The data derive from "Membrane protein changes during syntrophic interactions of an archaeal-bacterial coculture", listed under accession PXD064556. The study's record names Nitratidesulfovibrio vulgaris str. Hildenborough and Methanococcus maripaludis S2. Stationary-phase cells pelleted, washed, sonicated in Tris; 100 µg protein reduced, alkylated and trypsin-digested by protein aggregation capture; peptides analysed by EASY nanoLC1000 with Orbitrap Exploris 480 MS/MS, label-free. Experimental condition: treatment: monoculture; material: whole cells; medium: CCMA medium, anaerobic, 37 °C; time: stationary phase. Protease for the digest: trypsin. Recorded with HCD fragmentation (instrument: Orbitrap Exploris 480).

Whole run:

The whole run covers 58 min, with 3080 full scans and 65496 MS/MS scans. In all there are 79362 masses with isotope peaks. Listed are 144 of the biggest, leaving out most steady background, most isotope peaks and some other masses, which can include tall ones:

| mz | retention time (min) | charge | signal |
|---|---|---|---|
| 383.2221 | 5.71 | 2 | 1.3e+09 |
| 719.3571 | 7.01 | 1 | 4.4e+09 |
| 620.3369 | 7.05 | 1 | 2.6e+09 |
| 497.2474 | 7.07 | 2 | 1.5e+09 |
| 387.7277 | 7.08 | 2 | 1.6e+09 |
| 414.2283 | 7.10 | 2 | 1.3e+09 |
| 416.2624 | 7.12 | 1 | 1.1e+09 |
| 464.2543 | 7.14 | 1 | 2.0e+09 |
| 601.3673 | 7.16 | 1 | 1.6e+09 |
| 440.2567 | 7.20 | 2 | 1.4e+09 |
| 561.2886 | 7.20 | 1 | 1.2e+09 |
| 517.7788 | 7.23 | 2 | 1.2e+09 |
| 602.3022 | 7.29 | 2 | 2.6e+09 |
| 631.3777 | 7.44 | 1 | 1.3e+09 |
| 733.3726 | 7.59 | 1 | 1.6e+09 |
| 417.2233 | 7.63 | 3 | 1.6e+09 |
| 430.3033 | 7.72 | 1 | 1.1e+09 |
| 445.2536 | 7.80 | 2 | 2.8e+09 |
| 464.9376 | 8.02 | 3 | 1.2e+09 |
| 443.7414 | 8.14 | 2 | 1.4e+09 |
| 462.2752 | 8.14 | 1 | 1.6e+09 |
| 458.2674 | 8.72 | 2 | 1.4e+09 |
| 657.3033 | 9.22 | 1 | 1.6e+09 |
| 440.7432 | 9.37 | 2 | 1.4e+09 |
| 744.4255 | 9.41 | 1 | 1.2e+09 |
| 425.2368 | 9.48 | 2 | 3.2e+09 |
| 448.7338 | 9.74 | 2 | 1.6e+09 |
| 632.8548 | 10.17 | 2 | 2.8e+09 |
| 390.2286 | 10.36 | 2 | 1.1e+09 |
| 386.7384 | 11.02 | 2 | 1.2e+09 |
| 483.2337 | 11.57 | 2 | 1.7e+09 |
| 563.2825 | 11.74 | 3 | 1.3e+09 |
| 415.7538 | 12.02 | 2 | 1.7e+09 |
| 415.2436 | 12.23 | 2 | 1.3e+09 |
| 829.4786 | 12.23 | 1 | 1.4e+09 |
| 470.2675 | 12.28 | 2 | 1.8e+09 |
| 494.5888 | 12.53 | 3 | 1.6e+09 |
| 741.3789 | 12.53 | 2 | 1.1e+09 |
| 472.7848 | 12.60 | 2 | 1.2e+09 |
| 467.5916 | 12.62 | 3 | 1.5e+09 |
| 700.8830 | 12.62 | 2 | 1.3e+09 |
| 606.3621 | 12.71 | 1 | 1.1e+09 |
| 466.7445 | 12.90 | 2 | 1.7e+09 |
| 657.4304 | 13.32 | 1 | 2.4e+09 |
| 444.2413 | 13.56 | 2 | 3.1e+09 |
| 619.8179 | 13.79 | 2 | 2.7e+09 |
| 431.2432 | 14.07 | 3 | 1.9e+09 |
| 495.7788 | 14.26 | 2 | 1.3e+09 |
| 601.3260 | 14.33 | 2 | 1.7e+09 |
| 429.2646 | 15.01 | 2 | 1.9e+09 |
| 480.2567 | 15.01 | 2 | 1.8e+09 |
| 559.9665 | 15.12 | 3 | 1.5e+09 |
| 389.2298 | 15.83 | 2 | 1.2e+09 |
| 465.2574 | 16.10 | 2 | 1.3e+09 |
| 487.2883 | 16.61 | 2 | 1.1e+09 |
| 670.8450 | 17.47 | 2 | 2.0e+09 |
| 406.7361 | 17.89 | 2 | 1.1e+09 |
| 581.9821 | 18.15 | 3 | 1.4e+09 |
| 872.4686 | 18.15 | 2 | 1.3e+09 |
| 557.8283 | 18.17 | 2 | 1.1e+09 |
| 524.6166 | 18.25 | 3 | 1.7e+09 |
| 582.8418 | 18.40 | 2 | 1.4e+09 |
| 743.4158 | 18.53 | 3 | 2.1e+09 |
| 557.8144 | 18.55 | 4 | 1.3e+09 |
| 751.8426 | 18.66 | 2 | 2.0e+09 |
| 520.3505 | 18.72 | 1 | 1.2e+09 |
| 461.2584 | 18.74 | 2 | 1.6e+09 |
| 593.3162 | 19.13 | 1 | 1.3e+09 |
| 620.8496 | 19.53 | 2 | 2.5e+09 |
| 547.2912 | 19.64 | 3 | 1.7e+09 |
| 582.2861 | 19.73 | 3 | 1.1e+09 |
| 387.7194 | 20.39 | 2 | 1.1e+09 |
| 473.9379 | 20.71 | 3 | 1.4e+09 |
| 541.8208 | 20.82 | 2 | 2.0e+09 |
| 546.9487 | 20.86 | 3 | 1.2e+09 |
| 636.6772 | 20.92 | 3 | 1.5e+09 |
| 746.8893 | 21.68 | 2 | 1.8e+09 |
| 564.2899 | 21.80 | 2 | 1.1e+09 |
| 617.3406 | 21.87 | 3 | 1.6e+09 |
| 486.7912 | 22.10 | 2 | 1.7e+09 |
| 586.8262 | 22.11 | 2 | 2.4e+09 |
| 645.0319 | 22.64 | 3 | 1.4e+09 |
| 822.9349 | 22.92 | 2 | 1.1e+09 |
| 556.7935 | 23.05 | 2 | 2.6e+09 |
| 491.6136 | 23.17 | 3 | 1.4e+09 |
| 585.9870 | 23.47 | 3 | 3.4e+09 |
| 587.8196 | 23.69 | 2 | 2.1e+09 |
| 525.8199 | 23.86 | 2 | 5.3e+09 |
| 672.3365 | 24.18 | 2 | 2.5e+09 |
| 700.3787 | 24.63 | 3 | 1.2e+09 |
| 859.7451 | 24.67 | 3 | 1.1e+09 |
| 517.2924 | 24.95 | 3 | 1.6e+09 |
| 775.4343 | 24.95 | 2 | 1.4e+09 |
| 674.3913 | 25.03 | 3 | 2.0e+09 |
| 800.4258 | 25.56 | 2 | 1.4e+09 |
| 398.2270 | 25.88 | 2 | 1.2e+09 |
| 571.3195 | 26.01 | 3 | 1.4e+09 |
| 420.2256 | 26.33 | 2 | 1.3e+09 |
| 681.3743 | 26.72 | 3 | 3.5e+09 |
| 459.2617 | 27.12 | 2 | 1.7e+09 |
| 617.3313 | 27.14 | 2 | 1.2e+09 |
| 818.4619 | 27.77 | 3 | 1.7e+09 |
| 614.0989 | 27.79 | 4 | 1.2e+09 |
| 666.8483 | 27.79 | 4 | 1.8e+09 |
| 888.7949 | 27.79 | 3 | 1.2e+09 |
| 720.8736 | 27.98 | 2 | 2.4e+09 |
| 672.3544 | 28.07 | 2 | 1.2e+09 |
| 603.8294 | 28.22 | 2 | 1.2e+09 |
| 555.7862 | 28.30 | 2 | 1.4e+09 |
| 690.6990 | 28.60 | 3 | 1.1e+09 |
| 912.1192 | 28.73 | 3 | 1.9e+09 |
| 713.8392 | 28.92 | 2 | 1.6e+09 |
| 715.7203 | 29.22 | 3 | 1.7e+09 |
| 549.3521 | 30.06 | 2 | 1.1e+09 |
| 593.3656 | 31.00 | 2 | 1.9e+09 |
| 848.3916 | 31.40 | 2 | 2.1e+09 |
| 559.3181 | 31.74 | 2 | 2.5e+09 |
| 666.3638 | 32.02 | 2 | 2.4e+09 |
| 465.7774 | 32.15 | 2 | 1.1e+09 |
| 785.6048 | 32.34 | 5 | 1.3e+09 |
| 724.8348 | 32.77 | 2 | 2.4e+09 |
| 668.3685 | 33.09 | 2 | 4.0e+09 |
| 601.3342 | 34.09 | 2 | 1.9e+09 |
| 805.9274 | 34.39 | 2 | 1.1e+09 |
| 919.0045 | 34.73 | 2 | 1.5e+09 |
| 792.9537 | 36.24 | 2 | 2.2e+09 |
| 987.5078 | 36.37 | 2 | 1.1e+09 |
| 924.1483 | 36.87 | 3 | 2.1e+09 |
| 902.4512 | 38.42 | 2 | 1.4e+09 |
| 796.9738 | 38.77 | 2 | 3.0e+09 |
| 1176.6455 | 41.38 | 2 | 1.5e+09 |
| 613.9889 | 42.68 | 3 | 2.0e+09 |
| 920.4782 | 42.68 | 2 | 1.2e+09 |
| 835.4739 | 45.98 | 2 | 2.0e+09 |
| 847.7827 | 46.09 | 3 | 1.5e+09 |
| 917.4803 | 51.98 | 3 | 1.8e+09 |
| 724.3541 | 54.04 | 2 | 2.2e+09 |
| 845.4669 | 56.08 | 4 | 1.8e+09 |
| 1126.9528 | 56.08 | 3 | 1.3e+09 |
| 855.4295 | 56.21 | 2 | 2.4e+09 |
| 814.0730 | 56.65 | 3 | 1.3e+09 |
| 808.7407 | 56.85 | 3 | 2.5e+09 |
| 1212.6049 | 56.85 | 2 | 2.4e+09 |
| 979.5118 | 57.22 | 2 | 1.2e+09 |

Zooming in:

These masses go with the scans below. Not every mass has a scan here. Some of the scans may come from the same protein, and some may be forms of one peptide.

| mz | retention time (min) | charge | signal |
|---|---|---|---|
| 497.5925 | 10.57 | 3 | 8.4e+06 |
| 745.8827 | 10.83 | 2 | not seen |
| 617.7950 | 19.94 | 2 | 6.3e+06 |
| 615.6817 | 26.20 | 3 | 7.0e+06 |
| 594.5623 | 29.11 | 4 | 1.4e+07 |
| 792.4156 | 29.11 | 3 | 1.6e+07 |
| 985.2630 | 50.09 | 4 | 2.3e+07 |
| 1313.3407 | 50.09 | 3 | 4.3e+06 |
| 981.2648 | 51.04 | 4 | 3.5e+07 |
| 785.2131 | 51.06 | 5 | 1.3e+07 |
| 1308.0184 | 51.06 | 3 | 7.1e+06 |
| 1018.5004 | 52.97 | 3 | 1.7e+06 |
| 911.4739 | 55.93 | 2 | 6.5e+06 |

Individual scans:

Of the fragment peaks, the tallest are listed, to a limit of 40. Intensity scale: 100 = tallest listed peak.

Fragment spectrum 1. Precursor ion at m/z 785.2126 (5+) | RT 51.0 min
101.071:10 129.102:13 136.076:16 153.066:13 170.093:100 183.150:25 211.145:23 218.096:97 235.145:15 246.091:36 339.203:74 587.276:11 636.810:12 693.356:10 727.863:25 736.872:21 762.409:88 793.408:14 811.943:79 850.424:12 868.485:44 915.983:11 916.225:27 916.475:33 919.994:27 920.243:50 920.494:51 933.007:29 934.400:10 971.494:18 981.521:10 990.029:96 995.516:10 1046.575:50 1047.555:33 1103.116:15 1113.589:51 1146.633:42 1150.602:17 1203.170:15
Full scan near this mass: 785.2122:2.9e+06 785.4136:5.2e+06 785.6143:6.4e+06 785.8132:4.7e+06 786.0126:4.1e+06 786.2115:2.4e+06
Possible peptides:
1. NMPLQPDYEKSDVISILNELVGEYDRSKIESLVK (prob. 0.90)
Protein: CDC48 cell division cycle protein family member (MMP0176, Q6M0U2)
Identified fragments:
a2: 218.096
y17++: 990.029
y13++: 762.409
y14++: 811.943
internal-PLQ: 339.203
y29+++: 1113.589
y18++: 1046.575
y15++: 868.485
y20++: 1146.633
b2: 246.091
y16++: 933.007
internal-PL-CO: 183.150
internal-PL: 211.145
immonium Y: 136.076
y19++: 1103.116
y21++: 1203.170
y1-H2O: 129.102
immonium Q: 101.071
y17-NH3++: 981.521

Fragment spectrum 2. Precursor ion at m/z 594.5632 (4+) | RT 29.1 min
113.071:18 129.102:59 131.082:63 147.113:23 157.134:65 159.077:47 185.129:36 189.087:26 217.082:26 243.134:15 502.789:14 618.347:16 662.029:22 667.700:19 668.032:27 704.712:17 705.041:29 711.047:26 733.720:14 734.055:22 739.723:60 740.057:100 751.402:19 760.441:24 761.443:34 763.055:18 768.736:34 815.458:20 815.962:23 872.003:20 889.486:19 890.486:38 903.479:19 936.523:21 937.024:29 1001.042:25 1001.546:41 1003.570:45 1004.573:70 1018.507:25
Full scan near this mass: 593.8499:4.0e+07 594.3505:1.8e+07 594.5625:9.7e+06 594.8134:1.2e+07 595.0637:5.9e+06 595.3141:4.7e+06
Possible peptides:
1. ASSEEEIEKILKDGEVEDKVK (prob. 0.99)
Protein: CDC48 cell division cycle protein family member (MMP0176, Q6M0U2)
Identified fragments:
y19+++ iso1: 740.057
a2: 131.082
y19+++: 739.723
y1-H2O: 129.102
b2: 159.077
y17++ iso1: 1001.546
y20+++: 768.736
y16++ iso1: 937.024
y17+++ iso1: 668.032
y9: 1018.507
y17++: 1001.042
y14++ iso1: 815.962
y1: 147.113
y16++: 936.523
y15++: 872.003
y14++: 815.458
y8: 903.479
y17+++: 667.700
y5: 618.347

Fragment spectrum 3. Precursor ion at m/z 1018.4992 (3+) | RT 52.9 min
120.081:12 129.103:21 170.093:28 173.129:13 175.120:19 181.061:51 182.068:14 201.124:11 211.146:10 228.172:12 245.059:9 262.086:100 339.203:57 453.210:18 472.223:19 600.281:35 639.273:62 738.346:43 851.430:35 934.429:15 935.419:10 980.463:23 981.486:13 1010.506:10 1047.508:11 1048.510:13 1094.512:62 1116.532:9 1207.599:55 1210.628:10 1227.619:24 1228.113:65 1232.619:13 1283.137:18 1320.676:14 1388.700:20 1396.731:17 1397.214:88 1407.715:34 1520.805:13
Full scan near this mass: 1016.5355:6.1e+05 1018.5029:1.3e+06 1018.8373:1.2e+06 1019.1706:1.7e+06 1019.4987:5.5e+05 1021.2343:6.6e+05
Possible peptides:
1. NM[+15.9949]PLQPDYEKSDVISILNELVGEYDR (prob. 0.99)
Protein: CDC48 cell division cycle protein family member (MMP0176, Q6M0U2)
Identified fragments:
b2: 262.086
b22-NH3++: 1228.113
y5: 639.273
y9: 1094.512
internal-PLQ: 339.203
y10: 1207.599
y6: 738.346
b5: 600.281
y7: 851.430
y12: 1407.715
y21++: 1227.619
y8: 980.463
b4: 472.223
y1: 175.120
y3: 453.210
y22-NH3++: 1283.137
y11: 1320.676
internal-IS-CO: 173.129
y13: 1520.805
internal-IS: 201.124
internal-PL: 211.146
b2-NH3: 245.059

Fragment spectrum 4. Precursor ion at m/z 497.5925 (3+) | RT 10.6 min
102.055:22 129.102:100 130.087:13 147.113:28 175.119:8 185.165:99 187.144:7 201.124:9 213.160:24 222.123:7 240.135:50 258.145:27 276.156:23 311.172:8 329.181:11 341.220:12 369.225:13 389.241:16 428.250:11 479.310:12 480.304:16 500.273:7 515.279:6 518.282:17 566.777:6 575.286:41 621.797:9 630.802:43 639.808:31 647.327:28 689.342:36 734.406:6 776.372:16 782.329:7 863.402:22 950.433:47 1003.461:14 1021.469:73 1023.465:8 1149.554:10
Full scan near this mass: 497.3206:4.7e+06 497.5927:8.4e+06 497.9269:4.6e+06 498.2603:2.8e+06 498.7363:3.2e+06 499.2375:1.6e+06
Possible peptides:
1. LVEKASSEEEIEK (prob. 0.99)
Protein: CDC48 cell division cycle protein family member (MMP0176, Q6M0U2)
Identified fragments:
y1-H2O: 129.102
a2: 185.165
y9: 1021.469
y8: 950.433
y11-H2O++: 630.802
y10++: 575.286
y12++: 689.342
y11++: 639.808
y1: 147.113
y5: 647.327
y2-H2O: 258.145
b2: 213.160
y2: 276.156
y7: 863.402
immonium E: 102.055
y4: 518.282
y3: 389.241
y6: 776.372
y9-H2O: 1003.461
y1-NH3: 130.087
internal-VEKA: 428.250
internal-EKA: 329.181
internal-EKA-H2O: 311.172
y4-H2O: 500.273
y10-NH3++: 566.777

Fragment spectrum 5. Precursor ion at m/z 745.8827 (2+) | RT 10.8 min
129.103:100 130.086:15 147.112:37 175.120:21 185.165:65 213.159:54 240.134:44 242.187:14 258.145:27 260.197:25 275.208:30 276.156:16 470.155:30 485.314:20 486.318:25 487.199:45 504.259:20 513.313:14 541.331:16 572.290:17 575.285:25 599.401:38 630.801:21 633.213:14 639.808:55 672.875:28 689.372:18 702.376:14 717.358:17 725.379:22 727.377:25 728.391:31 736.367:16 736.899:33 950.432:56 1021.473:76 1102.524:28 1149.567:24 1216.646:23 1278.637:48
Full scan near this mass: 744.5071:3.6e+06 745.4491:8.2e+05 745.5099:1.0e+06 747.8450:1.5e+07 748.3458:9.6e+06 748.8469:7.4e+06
The same neutral mass as scan 4, in a different charge state and at about the same time. Recurring here: that scan's b2, y1, y2, y8, y9, y10++ and y11++.
Possible peptides:
1. LVEKASSEEEIEK (prob. 0.99)
Protein: CDC48 cell division cycle protein family member (MMP0176, Q6M0U2)
Identified fragments:
y1-H2O: 129.103
y9: 1021.473
a2: 185.165
y8: 950.432
y11++: 639.808
b2: 213.159
y1: 147.112
b10: 1102.524
y2-H2O: 258.145
y10++: 575.285
y10: 1149.567
y11-H2O++: 630.801
b5: 541.331
y2: 276.156
y1-NH3: 130.086

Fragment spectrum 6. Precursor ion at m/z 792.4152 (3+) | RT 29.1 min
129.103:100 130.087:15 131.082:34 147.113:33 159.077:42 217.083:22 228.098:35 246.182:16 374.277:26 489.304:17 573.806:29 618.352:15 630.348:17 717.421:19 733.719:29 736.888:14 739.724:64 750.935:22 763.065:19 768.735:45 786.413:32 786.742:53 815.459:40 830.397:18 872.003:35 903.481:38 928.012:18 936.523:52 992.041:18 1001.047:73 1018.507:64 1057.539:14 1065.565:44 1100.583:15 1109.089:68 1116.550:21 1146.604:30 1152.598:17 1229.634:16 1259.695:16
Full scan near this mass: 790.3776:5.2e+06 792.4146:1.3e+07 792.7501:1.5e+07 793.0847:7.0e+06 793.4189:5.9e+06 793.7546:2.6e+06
Same neutral mass as scan 2, at another charge and at about the same time. Shared peaks include that scan's y8, y9, y14++, y15++, y16++, y17++, y19+++ and y20+++.
Possible peptides:
1. ASSEEEIEKILKDGEVEDKVK (prob. 0.99)
Protein: CDC48 cell division cycle protein family member (MMP0176, Q6M0U2)
Identified fragments:
y1-H2O: 129.103
y17++: 1001.047
y19++: 1109.089
y19+++: 739.724
y9: 1018.507
prec-NH3+++: 786.742
y16++: 936.523
y20+++: 768.735
y18++: 1065.565
b2: 159.077
y14++: 815.459
y8: 903.481
y15++: 872.003
b3-H2O: 228.098
a2: 131.082
y1: 147.113
prec-H2O+++: 786.413
y10: 1146.604
y10++: 573.806
y3: 374.277
y13++: 750.935
internal-SE: 217.083
b10: 1116.550
y6: 717.421
y16-NH3++: 928.012
y17-H2O++: 992.041
y11++: 630.348
y20++: 1152.598
y4: 489.304
b11: 1229.634
y2: 246.182
y11: 1259.695
y5: 618.352
y1-NH3: 130.087
b13++: 736.888

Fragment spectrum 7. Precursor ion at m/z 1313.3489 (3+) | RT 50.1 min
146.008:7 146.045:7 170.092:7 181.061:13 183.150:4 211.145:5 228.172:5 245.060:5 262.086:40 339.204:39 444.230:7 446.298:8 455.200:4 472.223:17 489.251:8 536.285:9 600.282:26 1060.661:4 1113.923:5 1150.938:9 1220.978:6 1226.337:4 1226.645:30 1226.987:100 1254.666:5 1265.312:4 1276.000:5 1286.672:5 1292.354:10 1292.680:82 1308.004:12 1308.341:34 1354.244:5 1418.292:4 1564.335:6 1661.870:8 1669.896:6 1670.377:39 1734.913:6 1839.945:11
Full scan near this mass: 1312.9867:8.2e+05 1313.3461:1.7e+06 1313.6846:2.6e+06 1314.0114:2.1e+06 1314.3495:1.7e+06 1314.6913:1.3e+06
Against scan 3, this peptide measures about 884.55 Da heavier. Recurring here: scan 3's b2, b4 and b5.
Possible peptides:
1. NM[+15.9949]PLQPDYEKSDVISILNELVGEYDRSKIESLVK (prob. 0.60)
2. another sequence or form (prob. 0.40)
Protein: CDC48 cell division cycle protein family member (MMP0176, Q6M0U2), if the peptide is right
Identified fragments:
b2: 262.086
b5: 600.282
b4: 472.223
b5-CH4SO: 536.285
y4: 446.298
a4: 444.230
b2-NH3: 245.060
y2-H2O: 228.172
b4-NH3: 455.200

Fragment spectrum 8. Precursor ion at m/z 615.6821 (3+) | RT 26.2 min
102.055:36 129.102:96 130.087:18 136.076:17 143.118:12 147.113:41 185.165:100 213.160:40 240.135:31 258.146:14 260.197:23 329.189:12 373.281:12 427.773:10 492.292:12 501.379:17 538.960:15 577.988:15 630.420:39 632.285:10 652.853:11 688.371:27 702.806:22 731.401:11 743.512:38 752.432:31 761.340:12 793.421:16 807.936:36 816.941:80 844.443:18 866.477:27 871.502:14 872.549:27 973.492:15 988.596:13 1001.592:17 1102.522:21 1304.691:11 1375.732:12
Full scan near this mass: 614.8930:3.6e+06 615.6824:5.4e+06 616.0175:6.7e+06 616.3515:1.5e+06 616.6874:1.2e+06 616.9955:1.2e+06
Against scan 4, the neutral mass is about 354.27 Da heavier. Shared peaks include scan 4's b2 and y1. Shifted by that mass: that scan's y2 to 630.420 (y5 here), y3 to 743.512 (y6 here), y4 to 872.549 (y7 here), y5 to 1001.592 (y8 here), y8 to 1304.691 (y11 here).
Possible peptides:
1. LVEKASSEEEIEKILK (prob. 0.99)
Protein: CDC48 cell division cycle protein family member (MMP0176, Q6M0U2)
Identified fragments:
a2: 185.165
y1-H2O: 129.102
y14++: 816.941
y1: 147.113
b2: 213.160
y5: 630.420
y6: 743.512
y14-H2O++: 807.936
immonium E: 102.055
internal-EK-H2O: 240.135
y7: 872.549
y15++: 866.477
y12++: 688.371
y2: 260.197
b10: 1102.522
b8: 844.443
y1-NH3: 130.087
y8: 1001.592
y4: 501.379
b14++: 793.421
y15+++: 577.988
b9: 973.492
internal-EK: 258.146
y3: 373.281
y12: 1375.732
y8-H2O++: 492.292
y11++: 652.853
y11: 1304.691
y7-H2O++: 427.773

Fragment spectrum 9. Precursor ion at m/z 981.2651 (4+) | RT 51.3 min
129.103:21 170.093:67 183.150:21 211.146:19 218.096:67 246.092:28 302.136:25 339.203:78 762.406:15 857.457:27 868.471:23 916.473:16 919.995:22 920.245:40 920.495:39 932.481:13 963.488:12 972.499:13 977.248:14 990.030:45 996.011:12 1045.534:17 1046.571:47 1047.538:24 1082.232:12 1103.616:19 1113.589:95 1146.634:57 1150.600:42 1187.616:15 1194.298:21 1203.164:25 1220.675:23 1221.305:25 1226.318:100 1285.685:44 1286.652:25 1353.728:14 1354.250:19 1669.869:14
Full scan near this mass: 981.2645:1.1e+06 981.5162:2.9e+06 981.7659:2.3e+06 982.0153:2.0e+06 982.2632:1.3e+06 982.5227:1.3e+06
The same neutral mass as scan 1, at another charge and at about the same time. The peaks in common include scan 1's b2, y13++, y15++, y17++, y18++, y20++, y21++ and y29+++.
Possible peptides:
1. NMPLQPDYEKSDVISILNELVGEYDRSKIESLVK (prob. 0.90)
Protein: CDC48 cell division cycle protein family member (MMP0176, Q6M0U2)
Identified fragments:
y32+++: 1226.318
y29+++: 1113.589
internal-PLQ: 339.203
a2: 218.096
y20++: 1146.634
y18++: 1046.571
y17++: 990.030
b20++: 1150.600
y32++++ iso1: 920.245
y32++++ iso2: 920.495
b2: 246.092
y21++: 1203.164
internal-SDV: 302.136
y15++: 868.471
y32++++: 919.995
internal-PL-CO: 183.150
y1-H2O: 129.103
internal-PL: 211.146
y13++: 762.406
y24++: 1353.728
y29++: 1669.869
b17++: 972.499
b17-H2O++: 963.488

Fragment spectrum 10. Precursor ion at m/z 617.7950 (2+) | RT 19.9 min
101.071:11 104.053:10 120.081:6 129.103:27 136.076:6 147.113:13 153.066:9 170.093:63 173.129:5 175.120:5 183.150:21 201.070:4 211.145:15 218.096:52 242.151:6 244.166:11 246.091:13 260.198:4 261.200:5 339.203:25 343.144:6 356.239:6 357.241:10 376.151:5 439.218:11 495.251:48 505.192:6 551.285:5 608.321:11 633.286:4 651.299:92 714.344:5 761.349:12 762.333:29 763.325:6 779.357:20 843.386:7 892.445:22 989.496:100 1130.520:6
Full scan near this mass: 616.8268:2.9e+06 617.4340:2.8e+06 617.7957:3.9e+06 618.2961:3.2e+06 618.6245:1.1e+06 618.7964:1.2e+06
Possible peptides:
1. NMPLQPDYEK (prob. 0.99)
Protein: CDC48 cell division cycle protein family member (MMP0176, Q6M0U2)
Identified fragments:
y8: 989.496
y5: 651.299
a2: 218.096
y8++: 495.251
y6-NH3: 762.333
y1-H2O: 129.103
internal-PLQ: 339.203
y7: 892.445
internal-PL-CO: 183.150
y6: 779.357
internal-PL: 211.145
b2: 246.091
y1: 147.113
y6-H2O: 761.349
y3: 439.218
immonium Q: 101.071
immonium M: 104.053
immonium Y: 136.076
internal-PDYE: 505.192
b3: 343.144
internal-LQ: 242.151
internal-PLQPD: 551.285
internal-PDY: 376.151
internal-PLQPDY: 714.344
y5-H2O: 633.286

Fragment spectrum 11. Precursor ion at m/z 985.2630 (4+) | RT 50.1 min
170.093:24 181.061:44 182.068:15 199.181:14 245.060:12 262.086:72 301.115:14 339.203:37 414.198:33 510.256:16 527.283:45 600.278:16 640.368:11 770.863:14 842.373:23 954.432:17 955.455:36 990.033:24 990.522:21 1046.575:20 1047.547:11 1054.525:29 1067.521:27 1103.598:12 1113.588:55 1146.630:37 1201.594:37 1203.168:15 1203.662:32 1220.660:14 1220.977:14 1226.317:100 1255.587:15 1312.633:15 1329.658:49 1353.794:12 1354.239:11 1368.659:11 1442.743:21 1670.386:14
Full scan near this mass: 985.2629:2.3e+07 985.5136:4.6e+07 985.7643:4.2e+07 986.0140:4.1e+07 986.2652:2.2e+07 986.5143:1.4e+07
Compared with scan 9, the neutral mass is about 15.99 Da heavier. The peaks in common include scan 9's y17++, y18++, y20++, y21++, y29+++ and y32+++. Shifted by that mass: that scan's b2 to 262.086.
Possible peptides:
1. NM[+15.9949]PLQPDYEKSDVISILNELVGEYDRSKIESLVK (prob. 0.60)
2. another sequence or form (prob. 0.40)
Protein: CDC48 cell division cycle protein family member (MMP0176, Q6M0U2), if the peptide is right
Identified fragments:
y32+++: 1226.317
b2: 262.086
y29+++: 1113.588
internal-PLQ: 339.203
y20++: 1146.630
y21++ iso1: 1203.662
y17++: 990.033
y18++: 1046.575
b5: 600.278
y21++: 1203.168
b2-NH3: 245.060
Probable second peptide in the scan: IIDNAIQFVIDMNAYTK, charge 2, m/z 985.01; its peaks: b5 527.283, b6 640.368, y7 842.373, y8 955.455, y9 1054.525, y10 1201.594, y11 1329.658, y12 1442.743

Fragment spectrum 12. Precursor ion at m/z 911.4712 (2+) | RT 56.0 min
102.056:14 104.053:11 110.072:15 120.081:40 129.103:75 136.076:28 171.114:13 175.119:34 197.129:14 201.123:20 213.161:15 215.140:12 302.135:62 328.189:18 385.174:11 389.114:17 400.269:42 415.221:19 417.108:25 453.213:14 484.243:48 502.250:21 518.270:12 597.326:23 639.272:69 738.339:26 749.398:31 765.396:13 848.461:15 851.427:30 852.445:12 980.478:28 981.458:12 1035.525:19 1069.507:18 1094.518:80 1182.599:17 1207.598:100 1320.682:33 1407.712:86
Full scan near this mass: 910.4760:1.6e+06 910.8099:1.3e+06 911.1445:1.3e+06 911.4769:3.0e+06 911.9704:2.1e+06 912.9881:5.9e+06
Relative to scan 3, this peptide measures about 1231.55 Da lighter. Recurring here: that scan's y5, y6, y7, y8, y9, y10, y11 and y12.
Possible peptides:
1. SDVISILNELVGEYDR (prob. 0.99)
Protein: CDC48 cell division cycle protein family member (MMP0176, Q6M0U2)
Identified fragments:
y10: 1207.598
y12: 1407.712
y9: 1094.518
y5: 639.272
b3: 302.135
b5-H2O: 484.243
y1: 175.119
y11: 1320.682
y7: 851.427
y8: 980.478
immonium Y: 136.076
y6: 738.339
b6-H2O: 597.326
b5: 502.250
internal-IS: 201.123
b4: 415.221
internal-DVI: 328.189
internal-VI: 213.161
y3: 453.213
immonium E: 102.056

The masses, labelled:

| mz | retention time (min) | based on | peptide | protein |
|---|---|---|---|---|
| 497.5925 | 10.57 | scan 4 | LVEKASSEEEIEK | CDC48 cell division cycle protein family member (Q6M0U2) |
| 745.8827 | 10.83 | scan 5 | LVEKASSEEEIEK | CDC48 cell division cycle protein family member (Q6M0U2) |
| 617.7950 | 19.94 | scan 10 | NMPLQPDYEK | CDC48 cell division cycle protein family member (Q6M0U2) |
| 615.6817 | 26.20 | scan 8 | LVEKASSEEEIEKILK | CDC48 cell division cycle protein family member (Q6M0U2) |
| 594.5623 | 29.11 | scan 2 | ASSEEEIEKILKDGEVEDKVK | CDC48 cell division cycle protein family member (Q6M0U2) |
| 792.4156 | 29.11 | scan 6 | ASSEEEIEKILKDGEVEDKVK | CDC48 cell division cycle protein family member (Q6M0U2) |
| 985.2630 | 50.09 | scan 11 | NM[+15.9949]PLQPDYEKSDVISILNELVGEYDRSKIESLVK (uncertain) | CDC48 cell division cycle protein family member (Q6M0U2), if the peptide is right |
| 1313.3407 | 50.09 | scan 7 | NM[+15.9949]PLQPDYEKSDVISILNELVGEYDRSKIESLVK (uncertain) | CDC48 cell division cycle protein family member (Q6M0U2), if the peptide is right |
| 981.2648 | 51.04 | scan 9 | NMPLQPDYEKSDVISILNELVGEYDRSKIESLVK | CDC48 cell division cycle protein family member (Q6M0U2) |
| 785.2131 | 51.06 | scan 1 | NMPLQPDYEKSDVISILNELVGEYDRSKIESLVK | CDC48 cell division cycle protein family member (Q6M0U2) |
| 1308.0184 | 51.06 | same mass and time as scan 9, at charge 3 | NMPLQPDYEKSDVISILNELVGEYDRSKIESLVK | CDC48 cell division cycle protein family member (Q6M0U2) |
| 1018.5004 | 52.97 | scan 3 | NM[+15.9949]PLQPDYEKSDVISILNELVGEYDR | CDC48 cell division cycle protein family member (Q6M0U2) |
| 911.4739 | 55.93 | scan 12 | SDVISILNELVGEYDR | CDC48 cell division cycle protein family member (Q6M0U2) |

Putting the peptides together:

- Scans 1, 2, 3, 4, 5, 6, 8, 9, 10 and 12: 7 peptides of CDC48 cell division cycle protein family member (MMP0176, Q6M0U2). These scans cover residues 360-418 of its 788 residues. Scans 7 and 11 may belong here too.